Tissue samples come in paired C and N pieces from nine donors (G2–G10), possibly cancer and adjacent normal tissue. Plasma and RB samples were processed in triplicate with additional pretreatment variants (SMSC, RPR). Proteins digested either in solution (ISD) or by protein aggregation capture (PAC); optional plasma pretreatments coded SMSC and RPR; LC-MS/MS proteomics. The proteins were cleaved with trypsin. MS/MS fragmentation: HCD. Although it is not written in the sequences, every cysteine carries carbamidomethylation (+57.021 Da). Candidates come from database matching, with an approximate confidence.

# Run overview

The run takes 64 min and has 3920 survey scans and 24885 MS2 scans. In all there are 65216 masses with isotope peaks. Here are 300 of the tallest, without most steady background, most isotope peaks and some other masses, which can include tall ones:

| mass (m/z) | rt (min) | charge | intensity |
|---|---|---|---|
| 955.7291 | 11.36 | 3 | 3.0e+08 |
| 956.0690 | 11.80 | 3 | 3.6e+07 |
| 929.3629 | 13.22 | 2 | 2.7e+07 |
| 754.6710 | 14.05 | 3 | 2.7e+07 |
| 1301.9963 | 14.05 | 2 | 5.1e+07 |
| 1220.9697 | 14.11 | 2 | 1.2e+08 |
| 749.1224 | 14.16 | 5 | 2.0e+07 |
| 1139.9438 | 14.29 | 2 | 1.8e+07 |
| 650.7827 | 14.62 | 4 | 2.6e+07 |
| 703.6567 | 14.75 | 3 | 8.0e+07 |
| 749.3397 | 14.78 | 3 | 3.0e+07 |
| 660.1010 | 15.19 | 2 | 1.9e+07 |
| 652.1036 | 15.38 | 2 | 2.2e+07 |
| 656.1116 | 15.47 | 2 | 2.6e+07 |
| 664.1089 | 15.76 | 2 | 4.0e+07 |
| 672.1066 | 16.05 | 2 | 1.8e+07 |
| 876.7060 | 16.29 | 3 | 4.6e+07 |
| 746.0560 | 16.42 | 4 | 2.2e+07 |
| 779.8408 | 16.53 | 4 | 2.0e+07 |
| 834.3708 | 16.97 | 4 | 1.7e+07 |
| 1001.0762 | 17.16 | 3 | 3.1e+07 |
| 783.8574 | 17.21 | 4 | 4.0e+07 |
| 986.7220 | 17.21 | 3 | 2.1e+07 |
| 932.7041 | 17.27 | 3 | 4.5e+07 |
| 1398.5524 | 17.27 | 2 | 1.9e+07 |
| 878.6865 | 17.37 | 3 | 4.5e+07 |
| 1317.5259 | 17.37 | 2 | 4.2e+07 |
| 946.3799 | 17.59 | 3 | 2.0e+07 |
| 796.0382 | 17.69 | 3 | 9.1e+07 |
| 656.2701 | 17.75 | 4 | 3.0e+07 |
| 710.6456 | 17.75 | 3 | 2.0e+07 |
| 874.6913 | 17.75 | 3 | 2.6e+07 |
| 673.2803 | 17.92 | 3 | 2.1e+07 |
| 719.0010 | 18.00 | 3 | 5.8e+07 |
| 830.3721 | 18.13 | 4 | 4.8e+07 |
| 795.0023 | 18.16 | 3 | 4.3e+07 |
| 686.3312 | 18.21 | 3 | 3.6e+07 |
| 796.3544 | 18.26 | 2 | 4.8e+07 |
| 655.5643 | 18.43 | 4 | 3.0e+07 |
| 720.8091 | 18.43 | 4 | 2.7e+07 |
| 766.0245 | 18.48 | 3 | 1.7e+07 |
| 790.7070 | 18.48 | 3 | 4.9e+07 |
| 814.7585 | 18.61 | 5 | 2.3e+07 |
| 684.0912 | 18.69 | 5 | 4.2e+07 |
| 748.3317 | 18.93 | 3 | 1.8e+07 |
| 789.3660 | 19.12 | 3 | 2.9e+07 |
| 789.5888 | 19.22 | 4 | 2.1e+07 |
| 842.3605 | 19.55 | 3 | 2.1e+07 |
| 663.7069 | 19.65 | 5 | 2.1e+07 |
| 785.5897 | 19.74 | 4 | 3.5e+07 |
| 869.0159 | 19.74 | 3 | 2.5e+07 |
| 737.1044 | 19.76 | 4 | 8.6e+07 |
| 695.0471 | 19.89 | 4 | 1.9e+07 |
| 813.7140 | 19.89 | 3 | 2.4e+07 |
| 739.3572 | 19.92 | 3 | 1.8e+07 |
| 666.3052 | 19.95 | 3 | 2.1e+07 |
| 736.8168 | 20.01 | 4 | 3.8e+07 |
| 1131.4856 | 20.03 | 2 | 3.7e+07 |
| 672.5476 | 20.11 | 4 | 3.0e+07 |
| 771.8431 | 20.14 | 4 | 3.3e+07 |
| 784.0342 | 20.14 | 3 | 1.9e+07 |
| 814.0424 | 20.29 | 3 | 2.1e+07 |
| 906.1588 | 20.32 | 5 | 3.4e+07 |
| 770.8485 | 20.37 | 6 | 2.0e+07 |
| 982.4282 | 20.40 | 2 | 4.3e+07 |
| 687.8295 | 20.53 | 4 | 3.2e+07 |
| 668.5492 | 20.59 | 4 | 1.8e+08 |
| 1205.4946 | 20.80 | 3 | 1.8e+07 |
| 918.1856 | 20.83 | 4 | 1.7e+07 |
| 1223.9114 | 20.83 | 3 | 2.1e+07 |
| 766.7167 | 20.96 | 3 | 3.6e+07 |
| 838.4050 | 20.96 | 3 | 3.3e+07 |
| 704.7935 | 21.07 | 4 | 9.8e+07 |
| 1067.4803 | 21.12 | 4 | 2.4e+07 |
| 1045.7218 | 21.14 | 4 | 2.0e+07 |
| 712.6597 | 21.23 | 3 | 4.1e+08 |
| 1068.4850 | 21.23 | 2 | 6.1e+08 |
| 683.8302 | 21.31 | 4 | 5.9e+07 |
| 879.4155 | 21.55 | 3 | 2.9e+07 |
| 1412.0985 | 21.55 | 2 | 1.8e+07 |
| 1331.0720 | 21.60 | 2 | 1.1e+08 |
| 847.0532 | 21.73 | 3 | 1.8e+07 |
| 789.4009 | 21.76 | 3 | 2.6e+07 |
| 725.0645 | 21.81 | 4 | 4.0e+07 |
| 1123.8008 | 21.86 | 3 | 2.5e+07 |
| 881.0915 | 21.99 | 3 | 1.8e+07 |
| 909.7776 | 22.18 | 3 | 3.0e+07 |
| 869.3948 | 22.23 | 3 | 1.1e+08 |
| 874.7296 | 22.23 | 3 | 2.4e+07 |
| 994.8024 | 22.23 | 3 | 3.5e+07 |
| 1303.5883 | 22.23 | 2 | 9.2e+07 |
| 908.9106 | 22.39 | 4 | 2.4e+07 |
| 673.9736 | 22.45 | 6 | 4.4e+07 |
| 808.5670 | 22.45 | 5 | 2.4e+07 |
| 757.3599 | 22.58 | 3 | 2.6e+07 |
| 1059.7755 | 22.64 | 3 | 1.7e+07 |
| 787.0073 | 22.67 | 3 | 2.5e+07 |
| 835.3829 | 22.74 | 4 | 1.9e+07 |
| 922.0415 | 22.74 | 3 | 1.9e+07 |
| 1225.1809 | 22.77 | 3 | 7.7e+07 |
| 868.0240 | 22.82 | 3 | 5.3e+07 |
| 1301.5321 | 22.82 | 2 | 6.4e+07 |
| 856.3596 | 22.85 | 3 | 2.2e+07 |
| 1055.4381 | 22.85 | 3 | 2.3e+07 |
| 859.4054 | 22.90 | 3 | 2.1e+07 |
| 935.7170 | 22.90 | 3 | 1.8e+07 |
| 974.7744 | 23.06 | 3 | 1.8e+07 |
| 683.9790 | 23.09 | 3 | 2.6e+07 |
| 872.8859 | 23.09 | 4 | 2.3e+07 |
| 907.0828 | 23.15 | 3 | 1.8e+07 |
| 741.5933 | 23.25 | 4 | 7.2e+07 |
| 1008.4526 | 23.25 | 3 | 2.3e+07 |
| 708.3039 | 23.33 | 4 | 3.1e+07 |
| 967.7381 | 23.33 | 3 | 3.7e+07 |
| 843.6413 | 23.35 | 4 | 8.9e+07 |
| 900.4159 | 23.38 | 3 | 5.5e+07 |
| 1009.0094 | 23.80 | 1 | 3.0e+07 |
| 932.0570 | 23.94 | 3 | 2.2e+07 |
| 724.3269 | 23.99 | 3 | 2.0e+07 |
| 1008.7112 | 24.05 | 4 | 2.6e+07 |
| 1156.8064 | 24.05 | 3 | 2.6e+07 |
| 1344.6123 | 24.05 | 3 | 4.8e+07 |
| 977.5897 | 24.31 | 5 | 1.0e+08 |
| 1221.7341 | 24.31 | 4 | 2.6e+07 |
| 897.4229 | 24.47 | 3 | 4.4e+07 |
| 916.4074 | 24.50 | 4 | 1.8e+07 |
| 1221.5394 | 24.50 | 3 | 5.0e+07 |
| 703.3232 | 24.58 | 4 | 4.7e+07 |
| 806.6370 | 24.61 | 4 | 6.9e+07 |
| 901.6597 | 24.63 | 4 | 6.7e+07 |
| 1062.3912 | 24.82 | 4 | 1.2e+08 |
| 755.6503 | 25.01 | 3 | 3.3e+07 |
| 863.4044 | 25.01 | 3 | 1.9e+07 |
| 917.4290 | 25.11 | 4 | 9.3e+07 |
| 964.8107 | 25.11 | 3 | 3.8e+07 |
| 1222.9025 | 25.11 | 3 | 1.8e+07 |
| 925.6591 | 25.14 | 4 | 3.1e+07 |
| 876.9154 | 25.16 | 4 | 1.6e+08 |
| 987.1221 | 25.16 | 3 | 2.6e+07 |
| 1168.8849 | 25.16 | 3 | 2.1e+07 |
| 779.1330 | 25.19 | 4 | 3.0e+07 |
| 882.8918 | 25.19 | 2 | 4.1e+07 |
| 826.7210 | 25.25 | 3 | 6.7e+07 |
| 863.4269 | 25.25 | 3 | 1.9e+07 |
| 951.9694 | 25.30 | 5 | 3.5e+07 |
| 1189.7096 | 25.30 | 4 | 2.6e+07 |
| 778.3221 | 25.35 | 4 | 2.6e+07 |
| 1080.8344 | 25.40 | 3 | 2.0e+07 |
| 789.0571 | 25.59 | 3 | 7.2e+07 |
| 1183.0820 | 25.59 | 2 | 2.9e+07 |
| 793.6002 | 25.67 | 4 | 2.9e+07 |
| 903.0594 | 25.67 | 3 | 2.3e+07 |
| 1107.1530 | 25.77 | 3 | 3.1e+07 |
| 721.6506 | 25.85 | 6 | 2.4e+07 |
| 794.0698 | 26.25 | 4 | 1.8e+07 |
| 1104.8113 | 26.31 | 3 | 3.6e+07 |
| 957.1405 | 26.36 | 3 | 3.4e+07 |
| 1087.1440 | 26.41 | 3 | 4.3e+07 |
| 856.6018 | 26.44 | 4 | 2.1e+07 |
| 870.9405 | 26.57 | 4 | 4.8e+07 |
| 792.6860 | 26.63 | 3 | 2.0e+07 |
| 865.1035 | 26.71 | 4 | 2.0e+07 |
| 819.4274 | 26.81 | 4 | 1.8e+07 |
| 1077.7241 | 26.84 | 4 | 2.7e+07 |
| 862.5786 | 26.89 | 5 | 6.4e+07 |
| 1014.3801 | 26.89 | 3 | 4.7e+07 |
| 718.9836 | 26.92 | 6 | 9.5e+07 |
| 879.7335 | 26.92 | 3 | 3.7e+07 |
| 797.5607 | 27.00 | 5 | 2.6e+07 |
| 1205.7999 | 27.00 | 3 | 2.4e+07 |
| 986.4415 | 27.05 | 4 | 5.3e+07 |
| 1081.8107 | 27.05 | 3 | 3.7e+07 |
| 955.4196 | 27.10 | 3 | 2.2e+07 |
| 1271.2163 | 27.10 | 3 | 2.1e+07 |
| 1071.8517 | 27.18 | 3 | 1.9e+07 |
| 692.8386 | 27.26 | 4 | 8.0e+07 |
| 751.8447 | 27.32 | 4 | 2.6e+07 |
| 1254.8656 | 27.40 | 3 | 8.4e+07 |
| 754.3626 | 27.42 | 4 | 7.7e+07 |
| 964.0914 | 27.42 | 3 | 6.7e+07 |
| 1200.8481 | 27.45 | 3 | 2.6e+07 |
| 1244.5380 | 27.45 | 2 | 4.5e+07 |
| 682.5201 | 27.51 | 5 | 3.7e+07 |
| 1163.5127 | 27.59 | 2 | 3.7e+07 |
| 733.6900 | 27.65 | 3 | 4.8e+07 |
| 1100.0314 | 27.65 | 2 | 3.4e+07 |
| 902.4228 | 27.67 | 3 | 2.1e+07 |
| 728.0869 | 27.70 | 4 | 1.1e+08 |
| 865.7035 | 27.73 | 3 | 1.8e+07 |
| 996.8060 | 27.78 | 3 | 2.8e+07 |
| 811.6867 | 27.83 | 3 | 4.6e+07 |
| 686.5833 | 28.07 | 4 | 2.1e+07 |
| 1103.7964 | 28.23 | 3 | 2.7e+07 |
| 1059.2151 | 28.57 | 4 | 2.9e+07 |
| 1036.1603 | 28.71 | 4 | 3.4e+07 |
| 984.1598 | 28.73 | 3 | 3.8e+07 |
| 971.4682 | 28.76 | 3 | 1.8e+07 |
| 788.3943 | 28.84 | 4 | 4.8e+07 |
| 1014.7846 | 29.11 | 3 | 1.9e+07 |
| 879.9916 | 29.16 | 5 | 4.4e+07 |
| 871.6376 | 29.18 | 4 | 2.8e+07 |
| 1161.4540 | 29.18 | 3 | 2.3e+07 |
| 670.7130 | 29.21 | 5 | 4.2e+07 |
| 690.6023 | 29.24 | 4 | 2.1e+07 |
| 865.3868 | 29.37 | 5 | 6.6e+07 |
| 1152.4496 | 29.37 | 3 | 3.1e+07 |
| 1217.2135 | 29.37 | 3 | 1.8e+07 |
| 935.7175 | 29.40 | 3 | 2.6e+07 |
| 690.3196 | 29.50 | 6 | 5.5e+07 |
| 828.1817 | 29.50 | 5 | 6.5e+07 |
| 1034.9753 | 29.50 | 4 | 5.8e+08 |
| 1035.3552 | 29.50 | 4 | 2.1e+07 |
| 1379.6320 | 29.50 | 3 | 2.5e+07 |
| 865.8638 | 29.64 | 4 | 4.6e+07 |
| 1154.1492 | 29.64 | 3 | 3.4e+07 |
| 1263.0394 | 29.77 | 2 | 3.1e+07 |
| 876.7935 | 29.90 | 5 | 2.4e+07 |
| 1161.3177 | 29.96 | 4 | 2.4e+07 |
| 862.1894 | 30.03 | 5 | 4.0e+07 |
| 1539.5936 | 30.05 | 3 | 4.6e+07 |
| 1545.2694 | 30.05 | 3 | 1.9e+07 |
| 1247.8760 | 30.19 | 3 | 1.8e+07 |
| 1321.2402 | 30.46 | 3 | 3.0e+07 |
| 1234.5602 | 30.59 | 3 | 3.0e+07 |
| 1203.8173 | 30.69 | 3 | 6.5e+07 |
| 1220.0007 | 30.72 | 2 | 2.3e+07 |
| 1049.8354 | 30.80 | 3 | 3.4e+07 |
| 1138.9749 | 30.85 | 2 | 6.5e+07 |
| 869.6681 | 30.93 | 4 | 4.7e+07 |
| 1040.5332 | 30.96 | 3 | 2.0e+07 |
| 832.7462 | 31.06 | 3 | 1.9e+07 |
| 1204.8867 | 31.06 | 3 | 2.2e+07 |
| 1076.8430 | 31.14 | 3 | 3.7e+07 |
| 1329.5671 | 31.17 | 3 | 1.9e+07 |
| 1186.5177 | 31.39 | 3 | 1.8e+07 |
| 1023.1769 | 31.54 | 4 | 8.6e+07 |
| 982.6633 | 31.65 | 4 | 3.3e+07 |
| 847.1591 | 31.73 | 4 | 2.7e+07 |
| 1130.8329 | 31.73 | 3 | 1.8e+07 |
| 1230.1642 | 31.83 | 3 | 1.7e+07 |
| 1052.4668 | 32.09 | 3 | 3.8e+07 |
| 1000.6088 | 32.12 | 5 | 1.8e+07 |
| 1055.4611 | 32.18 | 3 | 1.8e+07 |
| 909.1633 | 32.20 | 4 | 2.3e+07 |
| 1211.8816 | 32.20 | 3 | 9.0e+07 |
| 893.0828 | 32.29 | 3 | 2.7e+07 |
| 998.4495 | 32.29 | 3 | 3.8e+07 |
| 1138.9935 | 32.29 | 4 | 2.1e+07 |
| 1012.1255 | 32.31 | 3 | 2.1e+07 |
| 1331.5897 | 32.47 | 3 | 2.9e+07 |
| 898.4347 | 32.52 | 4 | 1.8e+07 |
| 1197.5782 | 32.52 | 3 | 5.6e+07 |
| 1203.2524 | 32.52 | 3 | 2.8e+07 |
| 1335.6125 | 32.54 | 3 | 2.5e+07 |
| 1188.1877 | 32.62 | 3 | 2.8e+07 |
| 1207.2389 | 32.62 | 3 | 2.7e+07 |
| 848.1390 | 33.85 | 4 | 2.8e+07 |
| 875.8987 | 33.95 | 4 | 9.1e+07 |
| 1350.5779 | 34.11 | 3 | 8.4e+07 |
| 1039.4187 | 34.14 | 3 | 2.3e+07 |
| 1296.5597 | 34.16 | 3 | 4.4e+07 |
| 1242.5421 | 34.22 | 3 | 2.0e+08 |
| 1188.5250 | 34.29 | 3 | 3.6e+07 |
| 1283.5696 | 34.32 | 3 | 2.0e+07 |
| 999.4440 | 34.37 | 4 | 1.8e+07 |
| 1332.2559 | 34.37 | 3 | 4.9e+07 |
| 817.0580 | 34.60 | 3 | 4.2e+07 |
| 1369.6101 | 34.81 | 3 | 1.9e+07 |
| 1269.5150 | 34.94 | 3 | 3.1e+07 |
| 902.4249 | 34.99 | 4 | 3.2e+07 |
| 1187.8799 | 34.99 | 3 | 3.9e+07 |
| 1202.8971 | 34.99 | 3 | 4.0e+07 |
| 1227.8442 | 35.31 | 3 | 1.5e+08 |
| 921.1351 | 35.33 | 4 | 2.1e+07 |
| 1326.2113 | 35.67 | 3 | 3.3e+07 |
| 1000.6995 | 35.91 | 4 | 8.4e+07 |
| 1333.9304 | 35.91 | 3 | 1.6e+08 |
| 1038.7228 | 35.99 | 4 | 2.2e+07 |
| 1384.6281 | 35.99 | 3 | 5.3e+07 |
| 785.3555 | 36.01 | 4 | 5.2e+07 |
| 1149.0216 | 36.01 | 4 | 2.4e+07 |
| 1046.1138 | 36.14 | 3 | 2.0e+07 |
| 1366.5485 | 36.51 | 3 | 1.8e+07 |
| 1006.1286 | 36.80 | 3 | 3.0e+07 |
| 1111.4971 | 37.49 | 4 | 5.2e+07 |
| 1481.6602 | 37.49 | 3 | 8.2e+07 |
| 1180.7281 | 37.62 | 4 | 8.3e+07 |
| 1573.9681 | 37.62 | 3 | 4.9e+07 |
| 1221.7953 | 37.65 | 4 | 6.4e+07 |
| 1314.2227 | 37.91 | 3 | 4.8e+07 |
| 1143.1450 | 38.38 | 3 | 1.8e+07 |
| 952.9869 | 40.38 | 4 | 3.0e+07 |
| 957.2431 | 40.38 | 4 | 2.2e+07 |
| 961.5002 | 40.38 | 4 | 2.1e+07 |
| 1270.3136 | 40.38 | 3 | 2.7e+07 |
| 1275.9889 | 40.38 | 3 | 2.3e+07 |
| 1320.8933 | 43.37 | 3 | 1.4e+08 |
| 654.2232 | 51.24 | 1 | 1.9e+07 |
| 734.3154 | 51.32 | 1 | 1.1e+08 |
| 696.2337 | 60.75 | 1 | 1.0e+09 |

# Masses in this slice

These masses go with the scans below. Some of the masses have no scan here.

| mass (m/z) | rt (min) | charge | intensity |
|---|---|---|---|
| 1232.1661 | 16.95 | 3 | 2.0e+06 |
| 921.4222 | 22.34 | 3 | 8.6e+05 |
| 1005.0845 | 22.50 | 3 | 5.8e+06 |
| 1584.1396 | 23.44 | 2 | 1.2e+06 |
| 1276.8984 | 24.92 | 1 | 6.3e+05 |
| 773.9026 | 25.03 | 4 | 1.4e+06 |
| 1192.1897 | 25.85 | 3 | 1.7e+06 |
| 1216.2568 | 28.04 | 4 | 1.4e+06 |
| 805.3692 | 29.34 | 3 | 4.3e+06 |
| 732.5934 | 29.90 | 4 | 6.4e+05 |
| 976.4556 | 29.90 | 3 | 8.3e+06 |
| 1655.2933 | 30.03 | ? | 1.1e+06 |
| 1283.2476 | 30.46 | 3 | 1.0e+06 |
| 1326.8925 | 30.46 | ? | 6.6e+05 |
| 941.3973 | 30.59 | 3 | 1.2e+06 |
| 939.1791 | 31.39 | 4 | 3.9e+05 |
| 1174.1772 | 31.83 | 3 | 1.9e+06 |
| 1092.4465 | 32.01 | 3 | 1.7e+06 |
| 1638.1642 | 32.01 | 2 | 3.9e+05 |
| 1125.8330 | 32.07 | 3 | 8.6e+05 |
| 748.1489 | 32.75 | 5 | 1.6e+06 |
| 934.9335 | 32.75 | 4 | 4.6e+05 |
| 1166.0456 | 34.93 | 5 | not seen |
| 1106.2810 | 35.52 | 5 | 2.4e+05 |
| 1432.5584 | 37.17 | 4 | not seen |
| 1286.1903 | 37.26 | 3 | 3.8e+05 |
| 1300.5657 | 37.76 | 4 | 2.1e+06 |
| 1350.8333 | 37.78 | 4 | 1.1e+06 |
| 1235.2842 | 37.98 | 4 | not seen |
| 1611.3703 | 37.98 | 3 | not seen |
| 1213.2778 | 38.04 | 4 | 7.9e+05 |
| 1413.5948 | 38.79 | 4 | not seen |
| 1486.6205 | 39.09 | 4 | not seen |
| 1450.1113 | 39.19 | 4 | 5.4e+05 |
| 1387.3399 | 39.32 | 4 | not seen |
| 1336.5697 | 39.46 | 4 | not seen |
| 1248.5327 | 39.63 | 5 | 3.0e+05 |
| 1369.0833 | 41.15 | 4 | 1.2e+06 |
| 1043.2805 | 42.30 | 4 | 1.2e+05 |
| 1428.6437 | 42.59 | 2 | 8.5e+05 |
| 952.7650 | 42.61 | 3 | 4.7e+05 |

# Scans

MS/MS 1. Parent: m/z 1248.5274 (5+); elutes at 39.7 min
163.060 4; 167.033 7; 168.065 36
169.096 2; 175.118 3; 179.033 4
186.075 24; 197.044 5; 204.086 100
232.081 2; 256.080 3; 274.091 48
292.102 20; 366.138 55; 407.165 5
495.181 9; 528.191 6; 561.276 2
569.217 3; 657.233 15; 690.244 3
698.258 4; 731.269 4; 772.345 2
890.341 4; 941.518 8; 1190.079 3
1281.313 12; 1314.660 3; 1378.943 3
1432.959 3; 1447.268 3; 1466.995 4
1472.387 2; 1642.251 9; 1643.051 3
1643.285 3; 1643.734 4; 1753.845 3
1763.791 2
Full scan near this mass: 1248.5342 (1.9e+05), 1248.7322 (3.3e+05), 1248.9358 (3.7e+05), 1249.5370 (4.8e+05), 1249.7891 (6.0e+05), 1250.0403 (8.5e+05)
Proposed sequence: not identified

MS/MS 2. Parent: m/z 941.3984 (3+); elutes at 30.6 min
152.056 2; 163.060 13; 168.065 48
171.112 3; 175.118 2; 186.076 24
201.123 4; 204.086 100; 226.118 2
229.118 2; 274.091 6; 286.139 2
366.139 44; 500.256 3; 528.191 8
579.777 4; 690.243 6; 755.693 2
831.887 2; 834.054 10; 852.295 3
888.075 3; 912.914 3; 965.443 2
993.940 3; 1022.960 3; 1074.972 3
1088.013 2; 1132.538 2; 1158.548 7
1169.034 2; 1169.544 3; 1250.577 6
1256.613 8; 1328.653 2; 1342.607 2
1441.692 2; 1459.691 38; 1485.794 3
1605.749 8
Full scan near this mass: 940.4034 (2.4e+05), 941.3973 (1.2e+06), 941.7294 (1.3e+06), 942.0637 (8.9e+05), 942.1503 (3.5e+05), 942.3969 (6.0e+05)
Proposed sequence: unknown

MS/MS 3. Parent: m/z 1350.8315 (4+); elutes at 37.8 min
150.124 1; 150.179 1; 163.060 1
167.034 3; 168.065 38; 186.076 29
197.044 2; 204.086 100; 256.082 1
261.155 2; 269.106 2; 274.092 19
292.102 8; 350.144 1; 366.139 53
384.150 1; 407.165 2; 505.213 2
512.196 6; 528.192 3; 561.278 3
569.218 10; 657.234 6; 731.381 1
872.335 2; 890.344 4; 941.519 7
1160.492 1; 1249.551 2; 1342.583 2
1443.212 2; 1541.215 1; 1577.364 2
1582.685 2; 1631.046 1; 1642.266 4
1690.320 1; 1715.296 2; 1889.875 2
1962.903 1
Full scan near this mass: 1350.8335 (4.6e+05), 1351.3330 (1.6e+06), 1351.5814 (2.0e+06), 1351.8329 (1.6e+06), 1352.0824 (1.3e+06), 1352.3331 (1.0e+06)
Proposed sequence: unassigned

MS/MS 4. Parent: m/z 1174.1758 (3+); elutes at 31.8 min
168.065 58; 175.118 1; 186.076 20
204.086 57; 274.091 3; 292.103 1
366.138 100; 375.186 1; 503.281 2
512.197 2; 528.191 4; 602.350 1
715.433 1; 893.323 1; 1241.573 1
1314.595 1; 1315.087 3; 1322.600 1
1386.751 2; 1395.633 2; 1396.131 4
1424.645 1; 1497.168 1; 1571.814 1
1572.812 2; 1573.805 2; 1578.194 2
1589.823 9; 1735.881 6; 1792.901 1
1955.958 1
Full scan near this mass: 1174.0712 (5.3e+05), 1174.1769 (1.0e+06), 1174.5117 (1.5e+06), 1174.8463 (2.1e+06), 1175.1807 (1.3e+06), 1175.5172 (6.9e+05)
Proposed sequence: EVNDTLLVNELK, glycosylated (about 2134 Da of glycan, composition uncertain), 90%
Identified fragments: 168.065 -> HexNAc-2H2O oxonium | 186.076 -> HexNAc-H2O oxonium | 204.086 -> HexNAc oxonium | 366.138 -> HexHexNAc oxonium | 503.281 -> y4 | 512.197 -> HexHexNAcFuc oxonium | 528.191 -> Hex2HexNAc oxonium | 602.350 -> y5 | 715.433 -> y6 | 1386.751 -> Y0 | 1589.823 -> Y1 | 1735.881 -> Y1+Fuc | 1792.901 -> Y2

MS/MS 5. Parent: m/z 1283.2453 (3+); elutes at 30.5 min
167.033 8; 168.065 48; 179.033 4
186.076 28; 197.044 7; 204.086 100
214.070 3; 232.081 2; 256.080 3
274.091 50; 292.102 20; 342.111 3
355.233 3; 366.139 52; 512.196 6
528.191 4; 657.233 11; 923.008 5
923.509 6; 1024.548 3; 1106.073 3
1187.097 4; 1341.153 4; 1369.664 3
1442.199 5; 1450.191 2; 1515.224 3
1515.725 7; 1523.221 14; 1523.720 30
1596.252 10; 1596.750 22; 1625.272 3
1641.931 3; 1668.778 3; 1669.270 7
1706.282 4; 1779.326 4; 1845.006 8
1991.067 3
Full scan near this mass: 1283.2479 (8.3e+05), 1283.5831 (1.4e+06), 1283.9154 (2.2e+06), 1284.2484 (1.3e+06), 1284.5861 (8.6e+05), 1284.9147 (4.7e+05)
Proposed sequence: no reliable match

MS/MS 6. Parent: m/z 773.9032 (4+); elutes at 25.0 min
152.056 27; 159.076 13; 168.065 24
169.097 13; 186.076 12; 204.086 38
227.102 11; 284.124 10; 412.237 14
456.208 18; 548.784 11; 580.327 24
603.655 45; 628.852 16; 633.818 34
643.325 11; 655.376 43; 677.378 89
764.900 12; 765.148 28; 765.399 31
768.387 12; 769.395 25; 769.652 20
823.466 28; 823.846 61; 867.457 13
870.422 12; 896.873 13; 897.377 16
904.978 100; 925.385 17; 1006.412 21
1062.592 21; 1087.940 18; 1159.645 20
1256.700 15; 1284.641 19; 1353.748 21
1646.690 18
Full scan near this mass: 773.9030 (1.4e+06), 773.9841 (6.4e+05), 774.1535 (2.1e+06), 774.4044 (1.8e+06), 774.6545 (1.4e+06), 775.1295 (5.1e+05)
Proposed sequence: EEGKGPVAVTGASTPEGTAPPPPAAPAPPKGEK, 90%
Identified fragments: 159.076 -> TG internal | 169.097 -> AP internal | 227.102 -> PE internal | 284.124 -> PEG internal | 412.237 -> y8^2+ | 456.208 -> PEGTA internal | 548.784 -> b12^2+ | 580.327 -> y12^2+ | 603.655 -> y19^3+ | 628.852 -> y13^2+ | 633.818 -> b14-18^2+ | 655.376 -> y6 | 677.378 -> y14^2+ | 768.387 -> b8 | 769.395 -> p-18^4+ | 769.652 -> p-17^4+ | 823.466 -> y8 | 867.457 -> b9 | 870.422 -> b19^2+ | 904.978 -> y19^2+ | 1062.592 -> y11 | 1159.645 -> y12 | 1256.700 -> y13 | 1284.641 -> b14 | 1353.748 -> y14

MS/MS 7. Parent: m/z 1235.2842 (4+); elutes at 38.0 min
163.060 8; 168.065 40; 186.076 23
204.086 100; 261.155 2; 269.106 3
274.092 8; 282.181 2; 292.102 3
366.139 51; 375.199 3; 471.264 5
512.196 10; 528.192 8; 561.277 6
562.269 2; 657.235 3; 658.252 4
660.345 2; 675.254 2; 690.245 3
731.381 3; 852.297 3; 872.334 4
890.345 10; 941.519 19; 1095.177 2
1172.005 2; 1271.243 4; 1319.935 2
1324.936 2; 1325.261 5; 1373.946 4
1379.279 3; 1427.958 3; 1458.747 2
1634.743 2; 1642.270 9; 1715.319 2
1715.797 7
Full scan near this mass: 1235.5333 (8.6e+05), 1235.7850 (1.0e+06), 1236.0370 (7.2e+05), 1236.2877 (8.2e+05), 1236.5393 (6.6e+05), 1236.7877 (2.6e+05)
Proposed sequence: unassigned

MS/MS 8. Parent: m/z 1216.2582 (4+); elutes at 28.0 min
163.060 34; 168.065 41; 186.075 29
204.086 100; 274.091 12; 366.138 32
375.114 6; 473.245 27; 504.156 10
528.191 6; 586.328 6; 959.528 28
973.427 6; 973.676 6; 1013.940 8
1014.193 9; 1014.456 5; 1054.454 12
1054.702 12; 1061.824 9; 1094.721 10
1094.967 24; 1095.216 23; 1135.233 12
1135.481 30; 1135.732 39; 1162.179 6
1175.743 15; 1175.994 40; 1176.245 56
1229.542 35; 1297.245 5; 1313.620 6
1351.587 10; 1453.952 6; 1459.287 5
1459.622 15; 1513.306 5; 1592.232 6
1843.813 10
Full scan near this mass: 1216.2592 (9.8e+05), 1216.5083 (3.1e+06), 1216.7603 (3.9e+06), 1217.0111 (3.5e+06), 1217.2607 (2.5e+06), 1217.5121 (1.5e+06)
Proposed sequence: not identified

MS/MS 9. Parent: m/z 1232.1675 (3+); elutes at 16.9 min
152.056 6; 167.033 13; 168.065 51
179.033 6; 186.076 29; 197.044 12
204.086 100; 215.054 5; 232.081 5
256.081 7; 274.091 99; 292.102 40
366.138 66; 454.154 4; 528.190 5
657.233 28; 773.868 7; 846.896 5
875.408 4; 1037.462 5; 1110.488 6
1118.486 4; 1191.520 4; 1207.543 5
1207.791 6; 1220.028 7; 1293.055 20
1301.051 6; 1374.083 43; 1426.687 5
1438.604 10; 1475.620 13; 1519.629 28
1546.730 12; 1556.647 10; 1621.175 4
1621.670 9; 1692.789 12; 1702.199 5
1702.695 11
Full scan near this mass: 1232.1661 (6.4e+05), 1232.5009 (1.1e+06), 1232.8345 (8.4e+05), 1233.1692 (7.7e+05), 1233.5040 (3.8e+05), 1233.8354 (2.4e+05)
Proposed sequence: no confident match

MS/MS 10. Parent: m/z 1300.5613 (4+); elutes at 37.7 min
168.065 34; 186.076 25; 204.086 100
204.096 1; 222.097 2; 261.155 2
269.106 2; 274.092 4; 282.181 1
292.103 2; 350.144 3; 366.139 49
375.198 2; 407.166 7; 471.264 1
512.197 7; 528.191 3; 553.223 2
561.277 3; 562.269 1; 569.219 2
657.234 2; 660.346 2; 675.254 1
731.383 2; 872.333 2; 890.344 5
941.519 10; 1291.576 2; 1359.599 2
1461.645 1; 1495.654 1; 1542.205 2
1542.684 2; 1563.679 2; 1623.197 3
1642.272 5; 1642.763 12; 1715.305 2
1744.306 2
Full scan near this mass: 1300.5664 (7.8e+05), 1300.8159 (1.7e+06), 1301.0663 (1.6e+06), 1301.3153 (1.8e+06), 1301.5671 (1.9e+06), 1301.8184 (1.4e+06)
Proposed sequence: no confident match

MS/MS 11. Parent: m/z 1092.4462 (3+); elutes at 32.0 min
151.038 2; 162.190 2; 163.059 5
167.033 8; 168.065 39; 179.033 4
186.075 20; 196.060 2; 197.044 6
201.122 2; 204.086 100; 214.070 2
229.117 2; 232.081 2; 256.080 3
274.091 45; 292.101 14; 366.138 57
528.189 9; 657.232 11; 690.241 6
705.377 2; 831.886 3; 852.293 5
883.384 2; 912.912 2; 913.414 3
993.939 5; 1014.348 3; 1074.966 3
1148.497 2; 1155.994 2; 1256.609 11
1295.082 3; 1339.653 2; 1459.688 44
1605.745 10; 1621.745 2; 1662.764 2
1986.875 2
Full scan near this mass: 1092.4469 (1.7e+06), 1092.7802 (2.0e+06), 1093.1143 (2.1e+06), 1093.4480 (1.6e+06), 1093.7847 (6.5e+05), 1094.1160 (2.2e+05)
Proposed sequence: DIYTFDGALN[Glycan:HexNAc3Hex6Fuc1NeuAc1]K, 90%
Identified fragments: 168.065 -> HexNAc-2H2O oxonium | 186.075 -> HexNAc-H2O oxonium | 201.122 -> a2 | 204.086 -> HexNAc oxonium | 229.117 -> b2 | 274.091 -> NeuAc-H2O oxonium | 292.101 -> NeuAc oxonium | 366.138 -> HexHexNAc oxonium | 528.189 -> Hex2HexNAc oxonium | 657.232 -> HexHexNAcNeuAc oxonium | 831.886 -> Y2^2+ | 883.384 -> b8 | 912.912 -> Y3^2+ | 913.414 -> Y3^2+ iso1 | 993.939 -> Y4^2+ | 1074.966 -> Y5^2+ | 1256.609 -> Y0 | 1459.688 -> Y1 | 1605.745 -> Y1+Fuc | 1662.764 -> Y2 | 1986.875 -> Y4

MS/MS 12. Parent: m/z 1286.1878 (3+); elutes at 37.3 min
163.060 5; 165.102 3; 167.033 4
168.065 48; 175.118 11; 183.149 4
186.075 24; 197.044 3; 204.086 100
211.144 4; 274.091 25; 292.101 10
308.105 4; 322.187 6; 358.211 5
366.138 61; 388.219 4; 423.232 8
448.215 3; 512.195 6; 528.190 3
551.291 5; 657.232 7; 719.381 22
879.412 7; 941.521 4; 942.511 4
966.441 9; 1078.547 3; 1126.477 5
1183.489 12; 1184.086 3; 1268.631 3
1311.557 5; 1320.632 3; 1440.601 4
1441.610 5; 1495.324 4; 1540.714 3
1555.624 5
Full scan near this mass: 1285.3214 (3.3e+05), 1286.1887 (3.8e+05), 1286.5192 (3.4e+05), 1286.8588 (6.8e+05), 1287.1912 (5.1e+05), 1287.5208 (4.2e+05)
Proposed sequence: FCKPLFWVCDSVNDCGDNSDEQGCSCPAQTFR, 90%
Identified fragments: 175.118 -> y1 | 308.105 -> b2 | 322.187 -> y2 | 358.211 -> PLF internal | 423.232 -> y3 | 448.215 -> AQTF internal | 551.291 -> y4 | 719.381 -> y6 | 879.412 -> y7 | 966.441 -> y8 | 1078.547 -> b8 | 1126.477 -> y9 | 1183.489 -> y10 | 1311.557 -> y11 | 1440.601 -> y12 | 1441.610 -> y12 iso1 | 1555.624 -> y13

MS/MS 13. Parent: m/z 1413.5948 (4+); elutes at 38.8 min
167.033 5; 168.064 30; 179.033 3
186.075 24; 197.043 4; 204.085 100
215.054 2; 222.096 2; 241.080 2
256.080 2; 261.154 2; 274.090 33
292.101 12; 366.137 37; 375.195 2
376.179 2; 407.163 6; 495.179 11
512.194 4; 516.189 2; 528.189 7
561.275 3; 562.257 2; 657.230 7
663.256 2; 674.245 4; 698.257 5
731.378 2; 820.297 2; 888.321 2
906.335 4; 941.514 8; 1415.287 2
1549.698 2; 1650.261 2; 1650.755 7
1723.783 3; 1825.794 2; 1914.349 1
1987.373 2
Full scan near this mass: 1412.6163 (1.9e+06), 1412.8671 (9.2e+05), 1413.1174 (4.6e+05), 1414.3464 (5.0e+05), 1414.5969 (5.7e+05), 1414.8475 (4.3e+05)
Proposed sequence: unknown

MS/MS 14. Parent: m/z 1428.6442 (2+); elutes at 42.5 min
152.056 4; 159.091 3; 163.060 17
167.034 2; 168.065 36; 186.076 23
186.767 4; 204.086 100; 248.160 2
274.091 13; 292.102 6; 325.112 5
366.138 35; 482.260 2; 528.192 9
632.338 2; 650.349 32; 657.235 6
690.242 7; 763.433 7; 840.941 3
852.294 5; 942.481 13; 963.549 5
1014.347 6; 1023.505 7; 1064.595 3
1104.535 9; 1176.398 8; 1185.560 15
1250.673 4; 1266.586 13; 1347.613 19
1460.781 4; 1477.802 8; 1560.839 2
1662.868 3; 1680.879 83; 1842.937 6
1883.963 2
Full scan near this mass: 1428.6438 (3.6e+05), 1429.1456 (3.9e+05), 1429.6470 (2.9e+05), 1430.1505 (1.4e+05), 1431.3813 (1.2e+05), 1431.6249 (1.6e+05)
Proposed sequence: LNWTSLLPASFTK with an N-glycan of about 1378 Da, composition not settled, 90%
Identified fragments: 159.091 -> imm W | 168.065 -> HexNAc-2H2O oxonium | 186.076 -> HexNAc-H2O oxonium | 204.086 -> HexNAc oxonium | 248.160 -> y2 | 366.138 -> HexHexNAc oxonium | 482.260 -> y4 | 528.192 -> Hex2HexNAc oxonium | 632.338 -> y6-18 | 650.349 -> y6 | 763.433 -> y7 | 840.941 -> Y1^2+ | 942.481 -> Y2^2+ | 963.549 -> y9 | 1023.505 -> Y3^2+ | 1064.595 -> y10 | 1104.535 -> Y4^2+ | 1185.560 -> Y5^2+ | 1250.673 -> y11 | 1477.802 -> Y0 | 1680.879 -> Y1 | 1883.963 -> Y2

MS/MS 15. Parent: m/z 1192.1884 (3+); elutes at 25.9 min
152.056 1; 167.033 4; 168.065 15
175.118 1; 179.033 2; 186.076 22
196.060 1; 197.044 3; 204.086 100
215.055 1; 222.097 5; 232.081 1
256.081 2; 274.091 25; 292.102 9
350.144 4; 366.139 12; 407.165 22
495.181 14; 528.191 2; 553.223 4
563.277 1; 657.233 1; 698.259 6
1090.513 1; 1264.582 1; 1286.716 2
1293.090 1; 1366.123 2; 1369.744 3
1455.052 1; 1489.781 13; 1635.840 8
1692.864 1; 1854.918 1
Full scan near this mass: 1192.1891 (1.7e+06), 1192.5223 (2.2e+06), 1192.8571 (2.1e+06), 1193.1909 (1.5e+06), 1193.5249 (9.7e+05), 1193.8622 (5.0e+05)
Proposed sequence: unknown

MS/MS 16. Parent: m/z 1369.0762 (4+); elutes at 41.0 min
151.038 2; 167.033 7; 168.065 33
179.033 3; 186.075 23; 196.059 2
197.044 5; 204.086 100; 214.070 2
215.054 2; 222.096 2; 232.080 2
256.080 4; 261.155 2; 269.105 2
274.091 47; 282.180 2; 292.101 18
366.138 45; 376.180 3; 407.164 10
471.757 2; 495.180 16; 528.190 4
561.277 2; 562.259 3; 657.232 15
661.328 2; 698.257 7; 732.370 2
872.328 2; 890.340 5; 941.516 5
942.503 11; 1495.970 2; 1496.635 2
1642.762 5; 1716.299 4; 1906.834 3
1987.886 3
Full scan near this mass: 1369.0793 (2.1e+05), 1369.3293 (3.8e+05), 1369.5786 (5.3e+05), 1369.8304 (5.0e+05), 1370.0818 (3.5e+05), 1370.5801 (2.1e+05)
Proposed sequence: unknown

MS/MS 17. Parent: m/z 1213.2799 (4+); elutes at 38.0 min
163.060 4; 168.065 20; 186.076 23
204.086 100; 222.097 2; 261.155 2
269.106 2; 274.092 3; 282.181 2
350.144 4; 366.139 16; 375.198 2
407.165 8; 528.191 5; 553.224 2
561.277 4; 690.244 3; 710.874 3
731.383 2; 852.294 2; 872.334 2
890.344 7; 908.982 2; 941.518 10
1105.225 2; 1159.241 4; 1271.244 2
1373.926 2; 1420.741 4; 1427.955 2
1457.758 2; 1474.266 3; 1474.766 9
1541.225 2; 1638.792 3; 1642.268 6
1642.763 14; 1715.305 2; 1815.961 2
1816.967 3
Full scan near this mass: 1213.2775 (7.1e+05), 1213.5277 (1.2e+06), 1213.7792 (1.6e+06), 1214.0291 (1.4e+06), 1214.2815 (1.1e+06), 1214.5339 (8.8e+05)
Proposed sequence: no confident match

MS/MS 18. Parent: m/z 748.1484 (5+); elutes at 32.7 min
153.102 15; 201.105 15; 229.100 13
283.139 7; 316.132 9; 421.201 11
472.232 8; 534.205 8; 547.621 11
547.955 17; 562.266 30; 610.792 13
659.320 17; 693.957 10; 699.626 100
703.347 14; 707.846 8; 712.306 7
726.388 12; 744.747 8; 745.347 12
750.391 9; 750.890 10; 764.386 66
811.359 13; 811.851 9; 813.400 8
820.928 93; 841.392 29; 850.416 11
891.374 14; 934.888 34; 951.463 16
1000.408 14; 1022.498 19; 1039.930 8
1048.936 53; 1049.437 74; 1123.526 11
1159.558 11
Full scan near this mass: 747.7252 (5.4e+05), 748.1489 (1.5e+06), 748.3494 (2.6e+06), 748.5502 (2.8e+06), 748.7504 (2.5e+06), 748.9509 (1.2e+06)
Proposed sequence: DHSHGPPLPQGPPPLLPMSCSSCQHATFGTNGAQR, 99%
Identified fragments: 201.105 -> PM-28 internal | 229.100 -> PM internal | 283.139 -> PQG internal | 316.132 -> b6^2+ | 421.201 -> b8^2+ | 472.232 -> b14^3+ | 534.205 -> b5 | 547.621 -> b16^3+ | 547.955 -> b16^3+ iso1 | 562.266 -> b11^2+ | 610.792 -> b12^2+ | 659.320 -> b13^2+ | 699.626 -> y19^3+ | 703.347 -> y7 | 707.846 -> b14^2+ | 744.747 -> p-17^5+ | 764.386 -> b15^2+ | 811.359 -> y15^2+ | 813.400 -> a8 | 820.928 -> b16^2+ | 841.392 -> b8 | 850.416 -> y8 | 891.374 -> y16^2+ | 934.888 -> y17^2+ | 951.463 -> y9 | 1000.408 -> y18^2+ | 1022.498 -> y10 | 1039.930 -> y19-18^2+ | 1048.936 -> y19^2+ | 1049.437 -> y19^2+ iso1 | 1123.526 -> b11 | 1159.558 -> y11

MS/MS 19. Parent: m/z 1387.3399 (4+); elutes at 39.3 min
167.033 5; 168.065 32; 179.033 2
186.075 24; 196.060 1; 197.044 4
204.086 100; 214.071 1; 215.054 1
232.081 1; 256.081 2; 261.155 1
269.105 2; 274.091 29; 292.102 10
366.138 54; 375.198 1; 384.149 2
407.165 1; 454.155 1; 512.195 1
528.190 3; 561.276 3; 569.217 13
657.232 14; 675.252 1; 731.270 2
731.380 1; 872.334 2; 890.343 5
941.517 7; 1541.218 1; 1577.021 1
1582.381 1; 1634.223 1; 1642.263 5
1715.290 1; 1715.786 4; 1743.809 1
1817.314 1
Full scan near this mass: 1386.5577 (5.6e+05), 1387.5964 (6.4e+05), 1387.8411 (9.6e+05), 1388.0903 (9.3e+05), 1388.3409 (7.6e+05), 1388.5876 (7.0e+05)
Proposed sequence: MHYDQSQPPYYN[Glycan:HexNAc6Hex5Fuc1NeuAc1]VTAMNVPIAVWNGGK, 90%
Identified fragments: 168.065 -> HexNAc-2H2O oxonium | 186.075 -> HexNAc-H2O oxonium | 204.086 -> HexNAc oxonium | 261.155 -> y3 | 269.105 -> b2 | 274.091 -> NeuAc-H2O oxonium | 292.102 -> NeuAc oxonium | 366.138 -> HexHexNAc oxonium | 375.198 -> y4 | 512.195 -> HexHexNAcFuc oxonium | 528.190 -> Hex2HexNAc oxonium | 561.276 -> y5 | 657.232 -> HexHexNAcNeuAc oxonium | 675.252 -> b5 | 731.380 -> y7 | 872.334 -> b7-18 | 890.343 -> b7 | 941.517 -> y9 | 1642.263 -> Y1^2+ | 1715.290 -> Y1+Fuc^2+ | 1715.786 -> Y1+Fuc^2+ iso1 | 1743.809 -> Y2^2+

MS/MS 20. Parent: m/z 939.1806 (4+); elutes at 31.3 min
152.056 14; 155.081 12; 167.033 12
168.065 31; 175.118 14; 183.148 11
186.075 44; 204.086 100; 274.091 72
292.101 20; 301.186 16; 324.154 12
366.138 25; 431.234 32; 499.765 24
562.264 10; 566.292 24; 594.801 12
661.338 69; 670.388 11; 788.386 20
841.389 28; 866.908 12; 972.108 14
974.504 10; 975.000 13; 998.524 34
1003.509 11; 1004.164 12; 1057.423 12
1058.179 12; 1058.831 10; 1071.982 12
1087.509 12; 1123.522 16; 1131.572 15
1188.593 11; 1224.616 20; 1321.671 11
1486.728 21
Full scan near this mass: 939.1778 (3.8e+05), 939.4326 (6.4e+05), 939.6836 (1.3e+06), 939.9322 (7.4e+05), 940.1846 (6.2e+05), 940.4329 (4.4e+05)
Proposed sequence: DHSHGPPLPQGPPPLLPM[Oxidation]SCSSCQHATFGTN[Deamidated]GAQR, 35%; DHSHGPPLPQGPPPLLP[Oxidation]MSCSSCQHATFGTN[Deamidated]GAQR, 20%
Localization is not certain.
Identified fragments for the leading candidate: 175.118 -> y1 | 324.154 -> y6^2+ | 431.234 -> y4 | 562.264 -> b11^2+ | 841.389 -> b8 | 1057.423 -> y19^2+ | 1123.522 -> b11

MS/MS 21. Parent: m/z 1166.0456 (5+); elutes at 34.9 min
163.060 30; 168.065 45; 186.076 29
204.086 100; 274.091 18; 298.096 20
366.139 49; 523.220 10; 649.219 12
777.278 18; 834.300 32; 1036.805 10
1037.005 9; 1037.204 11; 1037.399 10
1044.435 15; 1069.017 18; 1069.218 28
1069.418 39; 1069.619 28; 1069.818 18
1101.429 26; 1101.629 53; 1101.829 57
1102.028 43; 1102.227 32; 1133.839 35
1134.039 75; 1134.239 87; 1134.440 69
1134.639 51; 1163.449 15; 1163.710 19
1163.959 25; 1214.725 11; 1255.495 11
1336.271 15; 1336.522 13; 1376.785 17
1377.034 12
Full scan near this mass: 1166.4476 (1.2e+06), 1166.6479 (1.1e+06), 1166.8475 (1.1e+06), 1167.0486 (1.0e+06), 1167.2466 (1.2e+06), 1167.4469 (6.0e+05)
Proposed sequence: unknown

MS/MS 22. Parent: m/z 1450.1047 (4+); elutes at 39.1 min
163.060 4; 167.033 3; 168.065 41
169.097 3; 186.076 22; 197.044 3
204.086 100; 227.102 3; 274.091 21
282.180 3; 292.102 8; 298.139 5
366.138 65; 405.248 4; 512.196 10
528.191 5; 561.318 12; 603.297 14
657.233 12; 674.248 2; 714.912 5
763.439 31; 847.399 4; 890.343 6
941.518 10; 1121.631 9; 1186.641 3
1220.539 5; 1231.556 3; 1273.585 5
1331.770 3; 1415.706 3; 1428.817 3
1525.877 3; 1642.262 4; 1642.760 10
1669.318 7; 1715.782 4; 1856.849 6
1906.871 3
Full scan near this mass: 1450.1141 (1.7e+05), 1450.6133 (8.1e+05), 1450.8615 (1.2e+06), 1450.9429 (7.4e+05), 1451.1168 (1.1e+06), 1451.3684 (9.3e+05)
Proposed sequence: no reliable match

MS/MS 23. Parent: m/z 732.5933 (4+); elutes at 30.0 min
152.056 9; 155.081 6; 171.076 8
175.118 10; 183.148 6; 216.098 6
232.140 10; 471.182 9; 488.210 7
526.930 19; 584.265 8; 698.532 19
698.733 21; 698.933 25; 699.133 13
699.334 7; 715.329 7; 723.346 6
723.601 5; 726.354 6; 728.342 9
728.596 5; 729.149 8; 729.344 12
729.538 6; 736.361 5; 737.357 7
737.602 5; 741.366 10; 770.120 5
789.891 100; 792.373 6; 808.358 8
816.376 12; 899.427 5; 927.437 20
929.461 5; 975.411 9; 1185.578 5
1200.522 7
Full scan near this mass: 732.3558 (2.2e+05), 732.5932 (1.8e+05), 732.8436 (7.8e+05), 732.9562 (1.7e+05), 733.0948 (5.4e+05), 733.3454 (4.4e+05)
Proposed sequence: SGASGPENFQVGSMPPAQQQITSGQMHR, 90%
Identified fragments: 155.081 -> GP internal | 175.118 -> y1 | 216.098 -> b3 | 488.210 -> PENF internal | 526.930 -> y14^3+ | 715.329 -> y6 | 728.342 -> p-17^4+ | 728.596 -> p-17^4+ iso1 | 741.366 -> y13^2+ | 789.891 -> y14^2+ | 816.376 -> y7 | 927.437 -> y17^2+ | 929.461 -> y8 | 975.411 -> b10 | 1185.578 -> y10 | 1200.522 -> b13-18

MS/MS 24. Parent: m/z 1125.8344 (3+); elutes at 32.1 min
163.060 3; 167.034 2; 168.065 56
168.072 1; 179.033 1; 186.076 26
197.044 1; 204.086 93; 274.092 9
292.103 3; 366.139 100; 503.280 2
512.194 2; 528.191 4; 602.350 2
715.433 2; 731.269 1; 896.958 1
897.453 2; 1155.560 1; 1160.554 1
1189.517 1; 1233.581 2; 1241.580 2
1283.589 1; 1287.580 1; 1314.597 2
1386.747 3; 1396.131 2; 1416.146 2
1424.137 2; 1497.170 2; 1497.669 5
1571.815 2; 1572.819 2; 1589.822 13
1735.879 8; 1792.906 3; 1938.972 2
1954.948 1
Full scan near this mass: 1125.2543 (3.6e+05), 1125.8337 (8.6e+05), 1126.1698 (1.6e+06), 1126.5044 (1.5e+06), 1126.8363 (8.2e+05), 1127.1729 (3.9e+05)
Proposed sequence: EVNDTLLVNELK, glycosylated (about 1988 Da of glycan, composition uncertain), taking the precursor as the M+1 isotope peak, 90%
Identified fragments: 168.065 -> HexNAc-2H2O oxonium | 186.076 -> HexNAc-H2O oxonium | 204.086 -> HexNAc oxonium | 366.139 -> HexHexNAc oxonium | 503.280 -> y4 | 528.191 -> Hex2HexNAc oxonium | 602.350 -> y5 | 715.433 -> y6 | 896.958 -> Y2^2+ | 897.453 -> Y2^2+ iso1 | 1386.747 -> Y0 | 1589.822 -> Y1 | 1792.906 -> Y2 | 1954.948 -> Y3

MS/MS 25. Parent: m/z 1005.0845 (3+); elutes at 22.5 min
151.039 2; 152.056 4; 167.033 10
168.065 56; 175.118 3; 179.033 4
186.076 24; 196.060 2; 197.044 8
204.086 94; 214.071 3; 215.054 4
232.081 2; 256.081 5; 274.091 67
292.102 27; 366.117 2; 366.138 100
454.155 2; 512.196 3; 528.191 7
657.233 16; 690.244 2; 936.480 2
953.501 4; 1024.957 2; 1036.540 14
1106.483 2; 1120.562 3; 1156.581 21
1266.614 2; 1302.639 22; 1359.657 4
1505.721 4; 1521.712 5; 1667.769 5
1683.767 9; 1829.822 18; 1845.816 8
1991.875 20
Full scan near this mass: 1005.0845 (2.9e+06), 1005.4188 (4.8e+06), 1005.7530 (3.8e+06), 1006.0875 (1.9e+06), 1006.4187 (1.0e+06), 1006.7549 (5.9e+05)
Proposed sequence: no reliable match

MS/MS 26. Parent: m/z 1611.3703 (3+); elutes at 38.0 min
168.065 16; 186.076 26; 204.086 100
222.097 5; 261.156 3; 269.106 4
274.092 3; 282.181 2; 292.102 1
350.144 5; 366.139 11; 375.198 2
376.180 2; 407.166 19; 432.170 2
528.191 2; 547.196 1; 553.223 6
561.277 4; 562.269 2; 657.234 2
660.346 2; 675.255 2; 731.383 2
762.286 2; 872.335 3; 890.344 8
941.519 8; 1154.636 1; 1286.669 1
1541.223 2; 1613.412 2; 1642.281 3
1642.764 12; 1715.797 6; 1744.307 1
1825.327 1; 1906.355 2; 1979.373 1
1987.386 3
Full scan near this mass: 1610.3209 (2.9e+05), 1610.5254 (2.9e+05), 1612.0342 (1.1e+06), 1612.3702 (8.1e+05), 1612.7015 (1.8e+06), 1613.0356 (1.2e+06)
Proposed sequence: no confident match

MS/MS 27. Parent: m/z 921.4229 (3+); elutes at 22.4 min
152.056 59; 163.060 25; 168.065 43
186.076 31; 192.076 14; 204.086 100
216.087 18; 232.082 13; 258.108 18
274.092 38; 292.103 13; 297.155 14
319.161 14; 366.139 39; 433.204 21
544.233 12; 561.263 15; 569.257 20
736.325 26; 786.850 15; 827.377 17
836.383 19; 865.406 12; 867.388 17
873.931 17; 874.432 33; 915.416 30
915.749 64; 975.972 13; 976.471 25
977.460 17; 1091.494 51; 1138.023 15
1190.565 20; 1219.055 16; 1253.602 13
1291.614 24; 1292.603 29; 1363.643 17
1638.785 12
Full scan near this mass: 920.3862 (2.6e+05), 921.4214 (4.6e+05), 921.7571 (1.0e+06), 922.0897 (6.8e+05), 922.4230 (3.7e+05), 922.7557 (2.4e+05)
Proposed sequence: QEAKEPAQCTEQATVDTNSLQNGDK, 90%
Identified fragments: 258.108 -> b2 | 297.155 -> PAQ internal | 319.161 -> y3 | 433.204 -> y4 | 544.233 -> y5-17 | 561.263 -> y5 | 569.257 -> b5-17 | 736.325 -> b13^2+ | 786.850 -> b14^2+ | 827.377 -> b15-18^2+ | 836.383 -> b15^2+ | 865.406 -> b8-17 | 915.416 -> p-18^3+ | 915.749 -> p-17^3+ | 976.471 -> y9 | 1091.494 -> y10 | 1190.565 -> y11 | 1291.614 -> y12

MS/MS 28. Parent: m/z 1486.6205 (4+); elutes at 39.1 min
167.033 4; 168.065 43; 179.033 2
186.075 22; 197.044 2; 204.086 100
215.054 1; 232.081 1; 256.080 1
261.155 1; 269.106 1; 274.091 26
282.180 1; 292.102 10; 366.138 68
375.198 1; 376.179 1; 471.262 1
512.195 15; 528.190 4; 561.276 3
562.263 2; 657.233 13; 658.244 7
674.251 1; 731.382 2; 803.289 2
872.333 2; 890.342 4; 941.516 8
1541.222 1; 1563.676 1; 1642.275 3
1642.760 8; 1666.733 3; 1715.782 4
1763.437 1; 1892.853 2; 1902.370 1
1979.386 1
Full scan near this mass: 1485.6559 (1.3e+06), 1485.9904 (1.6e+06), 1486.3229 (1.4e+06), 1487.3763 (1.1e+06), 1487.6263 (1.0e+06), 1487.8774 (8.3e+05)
Proposed sequence: no reliable match

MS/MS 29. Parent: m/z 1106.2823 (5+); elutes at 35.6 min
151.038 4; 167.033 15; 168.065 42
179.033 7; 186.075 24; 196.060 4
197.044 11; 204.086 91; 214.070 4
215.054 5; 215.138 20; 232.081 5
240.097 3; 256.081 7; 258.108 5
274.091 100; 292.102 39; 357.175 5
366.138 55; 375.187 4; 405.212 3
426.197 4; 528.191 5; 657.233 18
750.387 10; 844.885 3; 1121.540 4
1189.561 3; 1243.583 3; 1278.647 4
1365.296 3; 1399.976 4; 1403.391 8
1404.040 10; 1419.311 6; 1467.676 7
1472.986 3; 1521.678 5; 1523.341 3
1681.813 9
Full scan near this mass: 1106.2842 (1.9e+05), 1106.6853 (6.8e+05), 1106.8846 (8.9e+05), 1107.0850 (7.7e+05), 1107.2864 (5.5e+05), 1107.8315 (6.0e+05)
Proposed sequence: no confident match

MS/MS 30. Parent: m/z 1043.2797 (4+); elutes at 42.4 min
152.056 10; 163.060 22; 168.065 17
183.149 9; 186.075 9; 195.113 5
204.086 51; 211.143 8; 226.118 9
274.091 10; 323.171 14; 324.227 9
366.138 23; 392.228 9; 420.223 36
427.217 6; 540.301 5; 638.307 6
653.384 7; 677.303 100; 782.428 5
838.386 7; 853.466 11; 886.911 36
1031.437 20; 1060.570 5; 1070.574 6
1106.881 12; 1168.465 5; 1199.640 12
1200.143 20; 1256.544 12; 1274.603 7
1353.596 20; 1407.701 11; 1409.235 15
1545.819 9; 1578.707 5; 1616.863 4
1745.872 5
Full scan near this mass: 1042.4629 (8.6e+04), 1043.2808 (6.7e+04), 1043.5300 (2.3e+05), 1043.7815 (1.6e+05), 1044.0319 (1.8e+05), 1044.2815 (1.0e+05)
Proposed sequence: DTPILLEAPTGLAEGSSLHTPLALPPPQPPQPSCSPCAPR, 90%
Identified fragments: 183.149 -> PI-28 internal | 195.113 -> PP internal | 211.143 -> PI internal | 226.118 -> PQ internal | 323.171 -> PPQ internal | 324.227 -> PIL internal | 420.223 -> PPPQ internal | 427.217 -> b4 | 540.301 -> b5 | 653.384 -> b6 | 677.303 -> y12^2+ | 782.428 -> b7 | 838.386 -> y15^2+ | 853.466 -> b8 | 886.911 -> y16^2+ | 1031.437 -> y9 | 1199.640 -> b24^2+ | 1200.143 -> b24^2+ iso1 | 1256.544 -> y11 | 1353.596 -> y12 | 1578.707 -> y14

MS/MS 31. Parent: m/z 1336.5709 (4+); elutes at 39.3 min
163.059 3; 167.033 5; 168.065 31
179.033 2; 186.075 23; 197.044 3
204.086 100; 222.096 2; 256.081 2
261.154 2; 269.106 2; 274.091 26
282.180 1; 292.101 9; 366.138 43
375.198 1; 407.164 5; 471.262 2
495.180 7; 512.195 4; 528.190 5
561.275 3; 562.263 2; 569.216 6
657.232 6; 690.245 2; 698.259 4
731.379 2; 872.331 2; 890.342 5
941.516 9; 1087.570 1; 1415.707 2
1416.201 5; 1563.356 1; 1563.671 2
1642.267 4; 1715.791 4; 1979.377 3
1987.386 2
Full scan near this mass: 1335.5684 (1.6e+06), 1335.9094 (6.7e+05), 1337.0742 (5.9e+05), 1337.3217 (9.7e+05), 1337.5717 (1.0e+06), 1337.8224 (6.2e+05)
Proposed sequence: no peptide assigned

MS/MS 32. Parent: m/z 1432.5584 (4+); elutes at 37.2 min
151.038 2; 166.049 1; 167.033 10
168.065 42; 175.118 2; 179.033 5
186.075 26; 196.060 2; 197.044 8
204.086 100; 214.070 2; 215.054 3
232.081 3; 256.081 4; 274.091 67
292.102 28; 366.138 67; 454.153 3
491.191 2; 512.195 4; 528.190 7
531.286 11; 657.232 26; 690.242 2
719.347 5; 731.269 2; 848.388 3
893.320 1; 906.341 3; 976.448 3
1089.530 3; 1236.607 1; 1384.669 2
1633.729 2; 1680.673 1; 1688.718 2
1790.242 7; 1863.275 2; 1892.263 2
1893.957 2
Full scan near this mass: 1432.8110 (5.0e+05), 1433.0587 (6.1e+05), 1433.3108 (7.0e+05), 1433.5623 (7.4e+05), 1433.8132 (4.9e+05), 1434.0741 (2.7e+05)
Proposed sequence: SCGECIQAGPNCGWCTN[Glycan:HexNAc4Hex5Fuc1NeuAc2]STFLQEGMPTSAR, 90%
Identified fragments: 168.065 -> HexNAc-2H2O oxonium | 175.118 -> y1 | 186.075 -> HexNAc-H2O oxonium | 204.086 -> HexNAc oxonium | 274.091 -> NeuAc-H2O oxonium | 292.102 -> NeuAc oxonium | 366.138 -> HexHexNAc oxonium | 512.195 -> HexHexNAcFuc oxonium | 528.190 -> Hex2HexNAc oxonium | 531.286 -> y5 | 657.232 -> HexHexNAcNeuAc oxonium | 719.347 -> y7 | 848.388 -> y8 | 906.341 -> b8 | 976.448 -> y9 | 1089.530 -> y10 | 1236.607 -> y11 | 1790.242 -> Y1^2+ | 1863.275 -> Y1+Fuc^2+

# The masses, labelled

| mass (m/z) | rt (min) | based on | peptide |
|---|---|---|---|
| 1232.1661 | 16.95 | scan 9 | not assigned |
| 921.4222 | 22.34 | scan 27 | QEAKEPAQCTEQATVDTNSLQNGDK |
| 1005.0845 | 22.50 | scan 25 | not assigned |
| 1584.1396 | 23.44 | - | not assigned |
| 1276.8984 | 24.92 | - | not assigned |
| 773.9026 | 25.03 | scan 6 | EEGKGPVAVTGASTPEGTAPPPPAAPAPPKGEK |
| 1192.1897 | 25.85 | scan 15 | not assigned |
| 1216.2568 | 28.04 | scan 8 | not assigned |
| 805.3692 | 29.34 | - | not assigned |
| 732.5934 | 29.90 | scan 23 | SGASGPENFQVGSMPPAQQQITSGQMHR |
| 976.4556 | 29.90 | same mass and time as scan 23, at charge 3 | SGASGPENFQVGSMPPAQQQITSGQMHR |
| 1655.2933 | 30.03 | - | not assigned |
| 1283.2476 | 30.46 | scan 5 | not assigned |
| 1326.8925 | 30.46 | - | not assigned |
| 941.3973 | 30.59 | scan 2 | not assigned |
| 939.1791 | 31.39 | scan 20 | DHSHGPPLPQGPPPLLPM[Oxidation]SCSSCQHATFGTN[Deamidated]GAQR (only a guess) |
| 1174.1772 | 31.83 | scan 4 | EVNDTLLVNELK, glycosylated (about 2134 Da of glycan, composition uncertain) |
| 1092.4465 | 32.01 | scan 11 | DIYTFDGALN[Glycan:HexNAc3Hex6Fuc1NeuAc1]K |
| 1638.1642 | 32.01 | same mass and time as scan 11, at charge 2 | DIYTFDGALN[Glycan:HexNAc3Hex6Fuc1NeuAc1]K |
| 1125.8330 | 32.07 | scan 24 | EVNDTLLVNELK, glycosylated (about 1988 Da of glycan, composition uncertain), taking the precursor as the M+1 isotope peak |
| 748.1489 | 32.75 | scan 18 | DHSHGPPLPQGPPPLLPMSCSSCQHATFGTNGAQR |
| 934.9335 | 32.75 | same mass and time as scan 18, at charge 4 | DHSHGPPLPQGPPPLLPMSCSSCQHATFGTNGAQR |
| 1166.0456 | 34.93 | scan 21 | not assigned |
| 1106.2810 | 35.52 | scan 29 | not assigned |
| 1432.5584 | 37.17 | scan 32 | SCGECIQAGPNCGWCTN[Glycan:HexNAc4Hex5Fuc1NeuAc2]STFLQEGMPTSAR |
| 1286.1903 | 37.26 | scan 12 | FCKPLFWVCDSVNDCGDNSDEQGCSCPAQTFR |
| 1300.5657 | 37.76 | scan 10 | not assigned |
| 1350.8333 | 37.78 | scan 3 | not assigned |
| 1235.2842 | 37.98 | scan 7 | not assigned |
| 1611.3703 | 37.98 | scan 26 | not assigned |
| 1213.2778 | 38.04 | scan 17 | not assigned |
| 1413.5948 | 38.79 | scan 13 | not assigned |
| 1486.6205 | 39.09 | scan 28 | not assigned |
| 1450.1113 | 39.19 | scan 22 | not assigned |
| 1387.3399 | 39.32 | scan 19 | MHYDQSQPPYYN[Glycan:HexNAc6Hex5Fuc1NeuAc1]VTAMNVPIAVWNGGK |
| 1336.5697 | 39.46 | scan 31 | not assigned |
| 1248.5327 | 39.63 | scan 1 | not assigned |
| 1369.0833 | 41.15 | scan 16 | not assigned |
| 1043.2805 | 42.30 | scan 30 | DTPILLEAPTGLAEGSSLHTPLALPPPQPPQPSCSPCAPR |
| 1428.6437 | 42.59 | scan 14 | LNWTSLLPASFTK plus an N-glycan near 1378 Da; its composition is open |
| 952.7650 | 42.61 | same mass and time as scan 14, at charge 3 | LNWTSLLPASFTK carrying about 1378 Da of N-glycan of unsettled composition |